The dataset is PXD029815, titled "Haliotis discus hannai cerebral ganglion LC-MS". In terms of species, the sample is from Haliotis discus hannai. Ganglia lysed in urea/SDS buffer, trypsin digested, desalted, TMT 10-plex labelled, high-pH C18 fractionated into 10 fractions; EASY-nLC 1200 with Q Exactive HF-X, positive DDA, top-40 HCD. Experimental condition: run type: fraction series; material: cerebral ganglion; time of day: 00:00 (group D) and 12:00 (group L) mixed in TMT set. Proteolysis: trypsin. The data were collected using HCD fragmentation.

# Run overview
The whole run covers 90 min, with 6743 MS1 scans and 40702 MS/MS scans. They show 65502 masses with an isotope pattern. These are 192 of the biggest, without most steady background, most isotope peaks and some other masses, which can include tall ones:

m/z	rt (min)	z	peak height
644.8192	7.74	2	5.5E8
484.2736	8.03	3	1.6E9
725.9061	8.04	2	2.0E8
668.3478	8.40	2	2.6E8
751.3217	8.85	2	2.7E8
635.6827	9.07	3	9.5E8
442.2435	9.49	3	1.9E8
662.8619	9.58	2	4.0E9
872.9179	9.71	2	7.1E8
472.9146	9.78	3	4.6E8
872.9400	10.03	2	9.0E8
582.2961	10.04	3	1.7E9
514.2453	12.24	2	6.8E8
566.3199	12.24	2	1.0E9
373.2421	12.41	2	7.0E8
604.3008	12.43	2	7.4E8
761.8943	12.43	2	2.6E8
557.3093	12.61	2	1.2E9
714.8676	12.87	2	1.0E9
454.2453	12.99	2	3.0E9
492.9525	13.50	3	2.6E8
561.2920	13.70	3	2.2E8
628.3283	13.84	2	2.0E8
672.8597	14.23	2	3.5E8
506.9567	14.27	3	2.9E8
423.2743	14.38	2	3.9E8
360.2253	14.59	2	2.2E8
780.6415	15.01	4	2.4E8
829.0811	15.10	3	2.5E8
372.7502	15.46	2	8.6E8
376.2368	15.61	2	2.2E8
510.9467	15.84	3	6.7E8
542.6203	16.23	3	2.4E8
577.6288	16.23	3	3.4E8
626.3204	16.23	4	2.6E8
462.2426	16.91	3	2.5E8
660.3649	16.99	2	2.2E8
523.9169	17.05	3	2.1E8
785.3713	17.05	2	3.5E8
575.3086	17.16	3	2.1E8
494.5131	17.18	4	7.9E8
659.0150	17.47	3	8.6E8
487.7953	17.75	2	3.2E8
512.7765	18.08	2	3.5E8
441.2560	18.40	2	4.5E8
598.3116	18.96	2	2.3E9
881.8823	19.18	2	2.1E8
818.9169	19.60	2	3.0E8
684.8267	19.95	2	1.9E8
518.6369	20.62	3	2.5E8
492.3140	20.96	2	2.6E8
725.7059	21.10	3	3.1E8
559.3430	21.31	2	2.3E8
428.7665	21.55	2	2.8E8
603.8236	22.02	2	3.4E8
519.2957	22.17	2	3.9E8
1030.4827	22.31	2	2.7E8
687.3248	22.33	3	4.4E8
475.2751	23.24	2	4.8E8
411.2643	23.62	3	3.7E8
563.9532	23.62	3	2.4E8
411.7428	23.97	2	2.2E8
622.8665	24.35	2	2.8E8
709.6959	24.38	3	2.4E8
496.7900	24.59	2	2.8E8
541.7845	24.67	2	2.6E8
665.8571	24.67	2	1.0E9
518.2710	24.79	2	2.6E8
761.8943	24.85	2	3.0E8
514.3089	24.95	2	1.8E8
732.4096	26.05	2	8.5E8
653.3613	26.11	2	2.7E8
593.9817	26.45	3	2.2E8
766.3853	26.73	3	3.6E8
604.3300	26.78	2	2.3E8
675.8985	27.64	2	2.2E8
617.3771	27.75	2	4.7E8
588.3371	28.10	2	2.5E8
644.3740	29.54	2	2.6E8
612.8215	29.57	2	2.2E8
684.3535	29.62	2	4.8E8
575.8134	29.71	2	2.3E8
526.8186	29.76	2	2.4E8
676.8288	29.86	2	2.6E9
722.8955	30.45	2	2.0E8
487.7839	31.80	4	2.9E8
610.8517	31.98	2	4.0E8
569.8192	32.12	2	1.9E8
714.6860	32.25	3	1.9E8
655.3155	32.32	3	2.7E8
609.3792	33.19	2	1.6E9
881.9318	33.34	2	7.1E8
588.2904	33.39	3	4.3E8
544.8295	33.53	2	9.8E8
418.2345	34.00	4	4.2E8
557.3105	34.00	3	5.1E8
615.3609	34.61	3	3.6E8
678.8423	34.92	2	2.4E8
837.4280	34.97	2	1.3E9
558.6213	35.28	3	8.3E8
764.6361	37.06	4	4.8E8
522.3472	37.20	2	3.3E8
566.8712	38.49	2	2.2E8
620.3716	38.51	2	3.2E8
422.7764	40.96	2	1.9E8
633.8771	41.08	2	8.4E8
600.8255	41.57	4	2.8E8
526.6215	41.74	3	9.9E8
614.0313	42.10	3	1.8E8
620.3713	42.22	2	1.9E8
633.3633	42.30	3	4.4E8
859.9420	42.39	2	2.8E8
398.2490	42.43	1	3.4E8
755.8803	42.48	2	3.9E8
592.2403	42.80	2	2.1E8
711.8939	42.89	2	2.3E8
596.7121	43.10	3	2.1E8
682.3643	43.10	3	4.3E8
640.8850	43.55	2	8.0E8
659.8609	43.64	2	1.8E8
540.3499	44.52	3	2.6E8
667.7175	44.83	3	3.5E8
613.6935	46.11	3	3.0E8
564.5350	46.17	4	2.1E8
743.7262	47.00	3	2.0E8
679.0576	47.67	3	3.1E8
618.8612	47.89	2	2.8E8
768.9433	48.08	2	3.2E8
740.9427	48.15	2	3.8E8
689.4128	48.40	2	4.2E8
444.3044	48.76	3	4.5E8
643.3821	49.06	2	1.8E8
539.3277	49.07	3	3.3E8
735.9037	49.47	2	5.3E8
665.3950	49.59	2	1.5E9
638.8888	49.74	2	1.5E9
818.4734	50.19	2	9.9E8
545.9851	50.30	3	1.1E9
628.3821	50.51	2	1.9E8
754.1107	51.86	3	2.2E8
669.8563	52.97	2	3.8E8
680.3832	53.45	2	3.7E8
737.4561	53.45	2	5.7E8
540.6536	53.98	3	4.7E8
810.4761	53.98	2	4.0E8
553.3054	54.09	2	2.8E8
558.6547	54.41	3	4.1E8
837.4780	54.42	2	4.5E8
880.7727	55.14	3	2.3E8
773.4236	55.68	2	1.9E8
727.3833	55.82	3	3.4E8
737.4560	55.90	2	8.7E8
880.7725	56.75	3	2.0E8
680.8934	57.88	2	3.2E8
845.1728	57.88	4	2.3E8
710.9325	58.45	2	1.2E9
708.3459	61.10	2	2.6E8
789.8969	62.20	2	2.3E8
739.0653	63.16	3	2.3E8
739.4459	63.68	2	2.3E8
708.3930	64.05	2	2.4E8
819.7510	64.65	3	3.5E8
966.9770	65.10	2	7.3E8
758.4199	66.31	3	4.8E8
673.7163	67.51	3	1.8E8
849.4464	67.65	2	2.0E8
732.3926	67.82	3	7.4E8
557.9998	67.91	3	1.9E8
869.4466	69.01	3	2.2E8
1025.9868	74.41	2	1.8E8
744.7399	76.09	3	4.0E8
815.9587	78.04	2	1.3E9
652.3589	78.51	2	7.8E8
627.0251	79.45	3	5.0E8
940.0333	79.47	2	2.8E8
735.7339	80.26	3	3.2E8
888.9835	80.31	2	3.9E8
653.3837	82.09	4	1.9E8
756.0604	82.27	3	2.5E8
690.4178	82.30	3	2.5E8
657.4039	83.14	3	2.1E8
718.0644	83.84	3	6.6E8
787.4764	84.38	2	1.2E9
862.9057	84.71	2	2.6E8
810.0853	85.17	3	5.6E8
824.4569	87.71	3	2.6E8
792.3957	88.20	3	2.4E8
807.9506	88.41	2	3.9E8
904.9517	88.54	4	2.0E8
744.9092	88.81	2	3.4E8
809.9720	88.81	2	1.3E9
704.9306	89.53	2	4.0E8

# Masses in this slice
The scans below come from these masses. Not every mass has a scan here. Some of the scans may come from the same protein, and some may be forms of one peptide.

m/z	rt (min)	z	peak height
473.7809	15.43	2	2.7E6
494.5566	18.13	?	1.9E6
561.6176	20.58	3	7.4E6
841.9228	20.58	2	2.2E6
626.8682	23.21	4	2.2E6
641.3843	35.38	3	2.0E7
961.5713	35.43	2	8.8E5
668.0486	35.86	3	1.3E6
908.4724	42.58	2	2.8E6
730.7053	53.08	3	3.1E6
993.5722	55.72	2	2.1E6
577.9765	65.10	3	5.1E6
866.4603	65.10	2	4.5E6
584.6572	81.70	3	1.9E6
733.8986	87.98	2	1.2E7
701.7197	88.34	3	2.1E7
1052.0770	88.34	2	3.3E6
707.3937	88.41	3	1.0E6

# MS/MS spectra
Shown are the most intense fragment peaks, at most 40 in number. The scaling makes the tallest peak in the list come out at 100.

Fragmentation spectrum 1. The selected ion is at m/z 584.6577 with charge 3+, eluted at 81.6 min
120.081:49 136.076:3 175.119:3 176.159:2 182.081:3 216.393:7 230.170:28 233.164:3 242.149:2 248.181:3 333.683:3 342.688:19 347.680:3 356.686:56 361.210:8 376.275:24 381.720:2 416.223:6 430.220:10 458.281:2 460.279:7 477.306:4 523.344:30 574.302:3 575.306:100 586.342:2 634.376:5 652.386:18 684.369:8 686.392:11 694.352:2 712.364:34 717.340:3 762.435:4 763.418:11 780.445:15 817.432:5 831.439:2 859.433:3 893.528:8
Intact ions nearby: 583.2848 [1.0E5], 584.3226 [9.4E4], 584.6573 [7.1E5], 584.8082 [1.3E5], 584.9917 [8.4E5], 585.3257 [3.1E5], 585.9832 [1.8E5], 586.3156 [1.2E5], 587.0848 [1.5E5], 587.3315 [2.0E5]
Ions assigned: immonium F 120.08, intact tag 230.17, internal IQ 242.15, b4-H2O++ 347.68, b4++ 356.69, b1 361.21, y1 376.28, y4-H2O++ 381.72, b5++ 430.22, b2 460.28, y2 523.34, b3 575.31, y3-H2O 634.38, y3 652.39, a4 684.37, b4-H2O 694.35, b4 712.36, y4-H2O 762.44, y4-NH3 763.42, y4 780.45, a5 831.44, b5 859.43, y5 893.53
Match: [TMT6plex]-MVN[Deamidated]HFIQEFK[TMT6plex] [99%]

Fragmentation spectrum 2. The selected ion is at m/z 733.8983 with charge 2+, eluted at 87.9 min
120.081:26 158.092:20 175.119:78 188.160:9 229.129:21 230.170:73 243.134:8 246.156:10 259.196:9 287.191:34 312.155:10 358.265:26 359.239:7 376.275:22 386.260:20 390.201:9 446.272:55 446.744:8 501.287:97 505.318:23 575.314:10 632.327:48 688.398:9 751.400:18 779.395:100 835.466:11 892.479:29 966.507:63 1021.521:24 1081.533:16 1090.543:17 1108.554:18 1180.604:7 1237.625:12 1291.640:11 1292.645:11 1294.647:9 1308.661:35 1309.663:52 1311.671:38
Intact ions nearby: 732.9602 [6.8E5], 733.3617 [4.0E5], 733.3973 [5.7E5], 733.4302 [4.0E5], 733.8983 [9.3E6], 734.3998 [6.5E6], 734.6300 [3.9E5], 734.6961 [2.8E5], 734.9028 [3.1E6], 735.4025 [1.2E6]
Ions assigned: immonium F 120.08, y1-NH3 158.09, y1 175.12, y2-NH3 229.13, intact tag 230.17, internal IE 243.13, y2 246.16, a1 259.20, b1 287.19, a2 358.27, y3 359.24, b2 386.26, internal FIE 390.20, y4 446.27, b3 501.29, y5 575.31, b4 632.33, y6 688.40, a5 751.40, b5 779.40, y7 835.47, b6 892.48, y8 966.51, b7 1021.52, y9 1081.53, b8-H2O 1090.54, b8 1108.55, y10 1180.60
Match: [TMT6plex]-GVDMFIESLAR [99%]

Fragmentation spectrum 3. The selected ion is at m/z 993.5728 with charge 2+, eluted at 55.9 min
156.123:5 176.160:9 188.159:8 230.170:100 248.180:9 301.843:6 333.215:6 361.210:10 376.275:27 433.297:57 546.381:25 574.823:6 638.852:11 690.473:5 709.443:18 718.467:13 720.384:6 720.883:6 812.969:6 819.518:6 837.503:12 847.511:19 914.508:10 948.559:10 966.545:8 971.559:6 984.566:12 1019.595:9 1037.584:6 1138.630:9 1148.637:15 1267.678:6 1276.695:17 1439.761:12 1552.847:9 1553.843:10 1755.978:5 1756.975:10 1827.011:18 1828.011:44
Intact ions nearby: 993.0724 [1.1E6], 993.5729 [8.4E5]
Ions assigned: intact tag 230.17, a1 333.22, b1 361.21, y1 376.28, y2 433.30, y3 546.38, b6++ 574.82, b7++ 638.85, a2 690.47, y4 709.44, b2 718.47, b8++ 720.38, b8++ M+1 720.88, y10++ 812.97, a3 819.52, y5 837.50, b3 847.51, b4 948.56, y6 966.55, prec-NH3++ 984.57, b5 1019.60, y7 1037.58, y8 1138.63, b6 1148.64, y9 1267.68, b7 1276.70, b8 1439.76, b9 1552.85, b9 M+1 1553.84
Match: [TMT6plex]-MK[TMT6plex]ETAEQYLGK[TMT6plex] selected as M+1 [99%]

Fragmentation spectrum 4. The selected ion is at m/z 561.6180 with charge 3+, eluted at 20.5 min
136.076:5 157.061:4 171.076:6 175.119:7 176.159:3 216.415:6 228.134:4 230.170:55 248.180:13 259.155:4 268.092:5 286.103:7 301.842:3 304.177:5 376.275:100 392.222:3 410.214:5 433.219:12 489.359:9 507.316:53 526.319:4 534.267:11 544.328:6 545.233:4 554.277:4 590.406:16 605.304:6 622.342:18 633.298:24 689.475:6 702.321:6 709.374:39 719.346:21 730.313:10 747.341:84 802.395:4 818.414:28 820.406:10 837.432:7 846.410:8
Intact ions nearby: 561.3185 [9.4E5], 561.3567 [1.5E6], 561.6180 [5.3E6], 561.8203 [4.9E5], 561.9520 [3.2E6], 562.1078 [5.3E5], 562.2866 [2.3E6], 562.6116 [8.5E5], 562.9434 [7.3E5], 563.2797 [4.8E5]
Ions assigned: internal VQ 228.13, intact tag 230.17, b2 304.18, y1 376.28, y5-H2O++ 410.21, b3 433.22, y2 507.32, b4-NH3 545.23, a5 605.30, y3 622.34, b5 633.30, y4 709.37, a6 719.35, b6-NH3 730.31, b6 747.34, a7 818.41, y5-NH3 820.41, y5 837.43, b7 846.41
Match: RFEEANVQSDMK[TMT6plex] [99%]

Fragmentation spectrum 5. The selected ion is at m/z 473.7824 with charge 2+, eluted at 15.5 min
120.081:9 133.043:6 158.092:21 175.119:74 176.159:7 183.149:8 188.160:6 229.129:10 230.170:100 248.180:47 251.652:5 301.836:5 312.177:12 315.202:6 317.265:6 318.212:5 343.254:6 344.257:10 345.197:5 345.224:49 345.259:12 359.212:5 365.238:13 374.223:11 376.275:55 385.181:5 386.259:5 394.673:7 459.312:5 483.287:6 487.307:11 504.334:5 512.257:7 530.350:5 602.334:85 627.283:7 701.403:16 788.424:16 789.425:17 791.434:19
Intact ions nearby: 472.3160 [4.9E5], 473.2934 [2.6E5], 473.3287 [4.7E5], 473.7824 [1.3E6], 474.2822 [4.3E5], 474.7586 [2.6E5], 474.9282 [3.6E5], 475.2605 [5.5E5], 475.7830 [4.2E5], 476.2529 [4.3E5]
Ions assigned: y1-NH3 158.09, y1 175.12, y2-NH3 229.13, intact tag 230.17, b1 343.25, y3 345.22, a3 459.31, b3 487.31, b4 602.33, b5 701.40
Match: [TMT6plex]-LSGDVAR [90%]

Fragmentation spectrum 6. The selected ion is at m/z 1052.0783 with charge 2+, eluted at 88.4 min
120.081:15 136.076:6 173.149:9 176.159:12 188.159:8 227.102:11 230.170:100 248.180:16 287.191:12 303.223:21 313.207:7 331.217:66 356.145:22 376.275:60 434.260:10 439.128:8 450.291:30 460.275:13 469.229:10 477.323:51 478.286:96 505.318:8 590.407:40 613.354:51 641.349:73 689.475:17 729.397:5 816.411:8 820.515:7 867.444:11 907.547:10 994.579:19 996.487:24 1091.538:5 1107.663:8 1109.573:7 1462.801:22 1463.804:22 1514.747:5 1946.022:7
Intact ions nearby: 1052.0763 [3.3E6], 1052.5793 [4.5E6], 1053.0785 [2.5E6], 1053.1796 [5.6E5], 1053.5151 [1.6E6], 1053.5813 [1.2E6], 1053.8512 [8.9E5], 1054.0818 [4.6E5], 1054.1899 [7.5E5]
Ions assigned: immonium F 120.08, immonium Y 136.08, internal PE 227.10, intact tag 230.17, a1 303.22, b1 331.22, internal PEE 356.15, y1 376.28, a2 450.29, b2-H2O 460.28, internal PEEI 469.23, y2 477.32, b2 478.29, y3 590.41, a3 613.35, b3 641.35, y4 689.48, y5 820.52, b5 867.44, y6 907.55, y7 994.58, b6 996.49, y8 1107.66, b7 1109.57, y11 1462.80, y11 M+1 1463.80
Match: [TMT6plex]-TFYPEEISSMVLTK[TMT6plex] [99%]

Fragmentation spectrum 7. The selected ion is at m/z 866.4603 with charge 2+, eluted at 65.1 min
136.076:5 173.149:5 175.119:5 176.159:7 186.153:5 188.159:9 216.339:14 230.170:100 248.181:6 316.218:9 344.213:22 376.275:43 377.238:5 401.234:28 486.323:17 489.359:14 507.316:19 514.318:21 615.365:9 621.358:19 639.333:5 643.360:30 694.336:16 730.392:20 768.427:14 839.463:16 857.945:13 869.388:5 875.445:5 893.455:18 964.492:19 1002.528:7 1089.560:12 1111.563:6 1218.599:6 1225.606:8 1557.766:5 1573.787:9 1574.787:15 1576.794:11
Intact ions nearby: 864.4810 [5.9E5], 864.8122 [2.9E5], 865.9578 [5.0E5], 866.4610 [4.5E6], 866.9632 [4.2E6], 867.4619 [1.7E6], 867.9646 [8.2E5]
Ions assigned: immonium Y 136.08, intact tag 230.17, a1 316.22, b1 344.21, y1 376.28, b2 401.23, a3 486.32, y2 507.32, b3 514.32, a4 615.37, y3 621.36, b4 643.36, b5 730.39, y4 768.43, y5 839.46, prec-NH3++ 857.95, b6-H2O 875.45, b6 893.46, b7 964.49, y6 1002.53, y7 1089.56, b8 1111.56, y8 1218.60, b9 1225.61
Match: [TMT6plex]-NGLESYAFNMK[TMT6plex] [99%]

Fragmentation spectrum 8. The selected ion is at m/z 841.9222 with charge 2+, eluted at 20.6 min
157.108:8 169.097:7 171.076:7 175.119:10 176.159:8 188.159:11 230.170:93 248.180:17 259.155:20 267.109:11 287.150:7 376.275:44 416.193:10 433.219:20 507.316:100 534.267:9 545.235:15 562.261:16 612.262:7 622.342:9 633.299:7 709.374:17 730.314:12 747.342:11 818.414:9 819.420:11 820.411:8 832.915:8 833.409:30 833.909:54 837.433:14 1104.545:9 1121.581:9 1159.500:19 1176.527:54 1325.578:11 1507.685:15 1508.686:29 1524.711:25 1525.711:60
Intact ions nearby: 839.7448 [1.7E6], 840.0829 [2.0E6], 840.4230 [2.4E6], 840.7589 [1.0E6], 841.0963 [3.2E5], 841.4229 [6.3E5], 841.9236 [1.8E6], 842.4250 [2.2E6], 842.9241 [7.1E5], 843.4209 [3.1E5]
The same neutral mass as scan 4, in a different charge state and at about the same time. The peaks in common include that scan's b3, b5, b6, y1, y2, y3, y4 and y5.
Ions assigned: intact tag 230.17, b2-NH3 287.15, y1 376.28, b3-NH3 416.19, b3 433.22, y2 507.32, a4 534.27, b4-NH3 545.24, b4 562.26, y3 622.34, b5 633.30, y4 709.37, b6-NH3 730.31, b6 747.34, y5-H2O 819.42, y5-NH3 820.41, prec-H2O++ 832.92, prec-NH3++ 833.41, prec-NH3++ M+1 833.91, y5 837.43, y8-NH3 1104.55, y8 1121.58, b10-NH3 1159.50, b10 1176.53
Match: RFEEANVQSDMK[TMT6plex] [99%]

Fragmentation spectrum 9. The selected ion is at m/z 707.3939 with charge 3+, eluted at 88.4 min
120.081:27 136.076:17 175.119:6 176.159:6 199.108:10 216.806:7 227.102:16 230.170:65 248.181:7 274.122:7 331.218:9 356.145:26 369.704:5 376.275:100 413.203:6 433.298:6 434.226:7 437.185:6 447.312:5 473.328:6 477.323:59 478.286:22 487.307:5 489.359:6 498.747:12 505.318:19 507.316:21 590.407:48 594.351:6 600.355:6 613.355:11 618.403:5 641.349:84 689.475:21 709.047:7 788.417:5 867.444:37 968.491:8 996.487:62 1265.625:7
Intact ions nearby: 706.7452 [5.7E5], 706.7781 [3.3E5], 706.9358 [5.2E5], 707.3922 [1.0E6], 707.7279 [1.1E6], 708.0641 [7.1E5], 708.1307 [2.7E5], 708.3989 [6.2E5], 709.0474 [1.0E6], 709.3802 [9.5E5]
Ions assigned: immonium F 120.08, immonium Y 136.08, internal PE-CO 199.11, internal PE 227.10, intact tag 230.17, b1 331.22, internal PEE 356.15, y1 376.28, y2 477.32, b2 478.29, y3 590.41, a3 613.36, b3 641.35, y4 689.48, b5 867.44, a6 968.49, b6 996.49, b9-H2O 1265.63
Match: [TMT6plex]-TFYPEEISSM[Oxidation]VLTK[TMT6plex] selected as M+1 [90%]

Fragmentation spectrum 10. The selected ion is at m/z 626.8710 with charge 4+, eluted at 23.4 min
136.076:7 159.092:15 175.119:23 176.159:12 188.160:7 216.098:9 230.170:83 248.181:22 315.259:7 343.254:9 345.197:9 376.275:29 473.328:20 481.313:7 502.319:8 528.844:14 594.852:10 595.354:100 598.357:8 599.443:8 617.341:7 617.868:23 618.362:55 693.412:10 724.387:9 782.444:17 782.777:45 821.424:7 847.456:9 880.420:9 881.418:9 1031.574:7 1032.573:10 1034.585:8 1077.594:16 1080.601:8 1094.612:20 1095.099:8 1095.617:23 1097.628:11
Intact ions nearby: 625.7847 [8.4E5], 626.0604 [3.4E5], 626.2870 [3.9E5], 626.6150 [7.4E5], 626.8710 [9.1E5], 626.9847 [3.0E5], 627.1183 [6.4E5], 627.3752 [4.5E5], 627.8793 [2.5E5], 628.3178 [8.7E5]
Ions assigned: intact tag 230.17, b1 345.20, y1 376.28, y2 473.33, y5++ 528.84, b9++ 724.39
Match: [TMT6plex]-DVSTAK[TMT6plex]EEEPEK[TMT6plex]PK[TMT6plex] selected as M+1 [70%]

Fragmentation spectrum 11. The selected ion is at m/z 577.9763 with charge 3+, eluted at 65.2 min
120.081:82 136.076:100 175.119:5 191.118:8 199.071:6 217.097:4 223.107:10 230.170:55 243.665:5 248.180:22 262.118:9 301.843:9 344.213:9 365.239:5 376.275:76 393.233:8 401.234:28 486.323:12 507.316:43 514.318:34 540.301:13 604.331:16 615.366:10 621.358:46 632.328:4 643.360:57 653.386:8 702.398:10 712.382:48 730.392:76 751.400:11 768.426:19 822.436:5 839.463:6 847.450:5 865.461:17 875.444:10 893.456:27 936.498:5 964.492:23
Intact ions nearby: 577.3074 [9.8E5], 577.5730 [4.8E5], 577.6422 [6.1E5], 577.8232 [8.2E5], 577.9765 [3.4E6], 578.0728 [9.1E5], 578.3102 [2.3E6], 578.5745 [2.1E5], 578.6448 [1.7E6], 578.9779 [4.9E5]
Same neutral mass as scan 7, in a different charge state and at about the same time. Shared peaks include that scan's b5, b6, b7, y1, y2, y3, y4 and y5.
Ions assigned: immonium F 120.08, immonium Y 136.08, intact tag 230.17, internal FN 262.12, b1 344.21, y1 376.28, b2 401.23, a3 486.32, y2 507.32, b3 514.32, y3-NH3 604.33, a4 615.37, y3 621.36, b4 643.36, a5 702.40, b5-H2O 712.38, b5 730.39, y4-NH3 751.40, y4 768.43, y5-NH3 822.44, y5 839.46, a6 865.46, b6-H2O 875.44, b6 893.46, a7 936.50, b7 964.49
Match: [TMT6plex]-NGLESYAFNMK[TMT6plex] [99%]

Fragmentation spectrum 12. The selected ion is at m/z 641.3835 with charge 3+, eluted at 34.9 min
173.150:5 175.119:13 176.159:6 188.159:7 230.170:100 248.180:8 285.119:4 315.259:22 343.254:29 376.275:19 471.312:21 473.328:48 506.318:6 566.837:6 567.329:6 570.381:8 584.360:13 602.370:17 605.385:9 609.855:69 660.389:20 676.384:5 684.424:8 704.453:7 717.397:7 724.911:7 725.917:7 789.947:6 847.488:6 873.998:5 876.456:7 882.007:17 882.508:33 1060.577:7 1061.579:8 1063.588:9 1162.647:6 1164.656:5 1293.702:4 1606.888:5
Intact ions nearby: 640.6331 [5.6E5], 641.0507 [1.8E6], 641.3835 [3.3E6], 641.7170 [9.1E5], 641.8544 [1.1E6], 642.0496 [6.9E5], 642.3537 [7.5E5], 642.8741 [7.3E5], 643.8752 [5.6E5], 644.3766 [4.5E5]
Ions assigned: intact tag 230.17, a1 315.26, b1 343.25, y1 376.28, b2 471.31, y2 473.33, b3 570.38, y3-H2O 584.36, y3 602.37, b7++ 660.39, y7++ 676.38, b4 684.42, y4 717.40, b8++ 724.91, y8++ 725.92, y9++ 789.95, b5 847.49
Match: [TMT6plex]-IQVNYK[TMT6plex]DEPK[TMT6plex] selected as M+1 [99%]

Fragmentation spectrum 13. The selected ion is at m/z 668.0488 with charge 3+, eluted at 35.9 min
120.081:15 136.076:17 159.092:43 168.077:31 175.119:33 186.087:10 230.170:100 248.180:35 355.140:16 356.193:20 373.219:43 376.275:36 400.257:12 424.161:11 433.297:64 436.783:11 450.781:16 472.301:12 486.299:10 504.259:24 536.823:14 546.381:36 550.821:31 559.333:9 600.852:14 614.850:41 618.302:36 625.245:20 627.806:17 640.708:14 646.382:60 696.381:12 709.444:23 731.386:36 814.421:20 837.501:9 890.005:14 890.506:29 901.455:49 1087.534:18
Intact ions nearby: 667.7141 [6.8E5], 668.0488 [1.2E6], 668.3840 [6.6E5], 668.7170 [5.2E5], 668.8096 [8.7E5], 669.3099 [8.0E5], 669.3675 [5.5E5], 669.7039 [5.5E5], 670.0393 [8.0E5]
Ions assigned: immonium Y 136.08, intact tag 230.17, y1 376.28, y2 433.30, y3 546.38, prec-CH4SO+++ 646.38, y4 709.44, y5 837.50
Match: [TMT6plex]-M[Oxidation]K[TMT6plex]ETAEQYLGK[TMT6plex] selected as M+1 [99%]

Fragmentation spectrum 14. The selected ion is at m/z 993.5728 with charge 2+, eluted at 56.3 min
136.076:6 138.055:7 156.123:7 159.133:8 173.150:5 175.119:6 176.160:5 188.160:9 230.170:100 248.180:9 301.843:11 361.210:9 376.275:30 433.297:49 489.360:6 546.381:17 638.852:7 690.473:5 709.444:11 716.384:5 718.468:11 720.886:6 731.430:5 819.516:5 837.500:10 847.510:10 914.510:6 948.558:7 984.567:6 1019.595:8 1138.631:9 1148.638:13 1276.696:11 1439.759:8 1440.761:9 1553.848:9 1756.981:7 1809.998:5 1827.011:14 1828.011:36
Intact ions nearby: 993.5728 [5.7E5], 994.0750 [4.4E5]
Ions assigned: immonium Y 136.08, intact tag 230.17, b1 361.21, y1 376.28, y2 433.30, y3 546.38, b7++ 638.85, a2 690.47, y4 709.44, b2 718.47, a3 819.52, y5 837.50, b3 847.51, b4 948.56, b5 1019.60, y8 1138.63, b6 1148.64, b7 1276.70, b8 1439.76, b8 M+1 1440.76
Match: [TMT6plex]-MK[TMT6plex]ETAEQYLGK[TMT6plex] selected as M+1 [99%]

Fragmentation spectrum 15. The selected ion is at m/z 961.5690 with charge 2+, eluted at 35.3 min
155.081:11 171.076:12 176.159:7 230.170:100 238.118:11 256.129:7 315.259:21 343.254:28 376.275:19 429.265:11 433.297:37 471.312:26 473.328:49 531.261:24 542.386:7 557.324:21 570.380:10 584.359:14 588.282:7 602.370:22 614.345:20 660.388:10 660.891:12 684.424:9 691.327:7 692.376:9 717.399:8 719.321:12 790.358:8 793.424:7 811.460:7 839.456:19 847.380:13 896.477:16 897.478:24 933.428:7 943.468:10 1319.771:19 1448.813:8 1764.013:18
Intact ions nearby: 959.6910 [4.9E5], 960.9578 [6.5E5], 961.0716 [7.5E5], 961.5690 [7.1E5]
Ions assigned: intact tag 230.17, a1 315.26, b1 343.25, y1 376.28, b2 471.31, y2 473.33, a3 542.39, b3 570.38, y3-H2O 584.36, y3 602.37, b7++ 660.39, b7++ M+1 660.89, b4 684.42, y4 717.40, b7 1319.77, b8 1448.81
Match: [TMT6plex]-IQVNYK[TMT6plex]DEPK[TMT6plex] selected as M+1 [99%]

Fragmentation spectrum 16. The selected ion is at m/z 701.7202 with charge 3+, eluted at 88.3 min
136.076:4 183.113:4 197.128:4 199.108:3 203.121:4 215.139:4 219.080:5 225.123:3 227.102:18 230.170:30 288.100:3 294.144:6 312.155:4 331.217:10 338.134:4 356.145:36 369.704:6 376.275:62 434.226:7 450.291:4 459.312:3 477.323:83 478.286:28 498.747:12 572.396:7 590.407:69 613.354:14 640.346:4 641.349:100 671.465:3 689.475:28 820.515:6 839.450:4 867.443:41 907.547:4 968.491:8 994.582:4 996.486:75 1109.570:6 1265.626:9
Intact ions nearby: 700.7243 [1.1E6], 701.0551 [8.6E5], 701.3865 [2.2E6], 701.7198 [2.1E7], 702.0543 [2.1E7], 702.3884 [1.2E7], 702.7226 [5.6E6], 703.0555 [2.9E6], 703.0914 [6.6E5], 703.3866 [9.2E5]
The same neutral mass as scan 6, in a different charge state and at about the same time. Shared peaks include scan 6's b7, y1, y2, y3, y4, y5, y6 and y7.
Ions assigned: immonium Y 136.08, internal LT-H2O 197.13, internal PE-CO 199.11, internal LT 215.14, internal SM 219.08, internal PE 227.10, intact tag 230.17, b1 331.22, internal PEE-H2O 338.13, internal PEE 356.15, y1 376.28, a2 450.29, y2-H2O 459.31, y2 477.32, b2 478.29, y3-H2O 572.40, y3 590.41, a3 613.35, b3 641.35, y4-H2O 671.47, y4 689.48, y5 820.52, a5 839.45, b5 867.44, y6 907.55, a6 968.49, y7 994.58, b6 996.49, b7 1109.57, b9-H2O 1265.63
Match: [TMT6plex]-TFYPEEISSMVLTK[TMT6plex] [99%]

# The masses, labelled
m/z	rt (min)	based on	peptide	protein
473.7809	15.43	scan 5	[TMT6plex]-LSGDVAR	cat
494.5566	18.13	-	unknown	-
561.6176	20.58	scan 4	RFEEANVQSDMK[TMT6plex]	Heat shock protein 70 (Q2MJK5)
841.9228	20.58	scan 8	RFEEANVQSDMK[TMT6plex]	Heat shock protein 70 (Q2MJK5)
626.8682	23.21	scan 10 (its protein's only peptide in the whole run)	[TMT6plex]-DVSTAK[TMT6plex]EEEPEK[TMT6plex]PK[TMT6plex] selected as M+1 (uncertain)	Calmodulin-dependent protein kinase (A0A482P8Y7), if the peptide is right (rests on one peptide)
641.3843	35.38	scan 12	[TMT6plex]-IQVNYK[TMT6plex]DEPK[TMT6plex] selected as M+1	Heat shock protein 70 (Q2MJK5)
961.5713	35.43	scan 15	[TMT6plex]-IQVNYK[TMT6plex]DEPK[TMT6plex] selected as M+1	Heat shock protein 70 (Q2MJK5)
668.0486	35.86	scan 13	[TMT6plex]-M[Oxidation]K[TMT6plex]ETAEQYLGK[TMT6plex] selected as M+1	Heat shock protein 70 (Q2MJK5)
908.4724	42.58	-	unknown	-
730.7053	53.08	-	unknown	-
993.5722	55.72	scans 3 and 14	[TMT6plex]-MK[TMT6plex]ETAEQYLGK[TMT6plex] selected as M+1	Heat shock protein 70 (Q2MJK5)
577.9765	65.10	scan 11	[TMT6plex]-NGLESYAFNMK[TMT6plex]	Heat shock protein 70 (Q2MJK5)
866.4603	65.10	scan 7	[TMT6plex]-NGLESYAFNMK[TMT6plex]	Heat shock protein 70 (Q2MJK5)
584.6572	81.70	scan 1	[TMT6plex]-MVN[Deamidated]HFIQEFK[TMT6plex]	Heat shock protein 70 (Q2MJK5)
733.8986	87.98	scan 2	[TMT6plex]-GVDMFIESLAR	Gys
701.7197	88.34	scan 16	[TMT6plex]-TFYPEEISSMVLTK[TMT6plex]	Heat shock protein 70 (Q2MJK5)
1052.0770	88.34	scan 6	[TMT6plex]-TFYPEEISSMVLTK[TMT6plex]	Heat shock protein 70 (Q2MJK5)
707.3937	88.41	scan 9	[TMT6plex]-TFYPEEISSM[Oxidation]VLTK[TMT6plex] selected as M+1	Heat shock protein 70 (Q2MJK5)

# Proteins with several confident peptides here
- Scans 1, 3, 4, 6, 7, 8, 9, 11, 12, 13, 14, 15 and 16: 6 peptides of Heat shock protein 70 (Q2MJK5, Haliotis discus). These scans cover residues 76-87, 102-136, 236-245 and 539-549 of its 655 residues.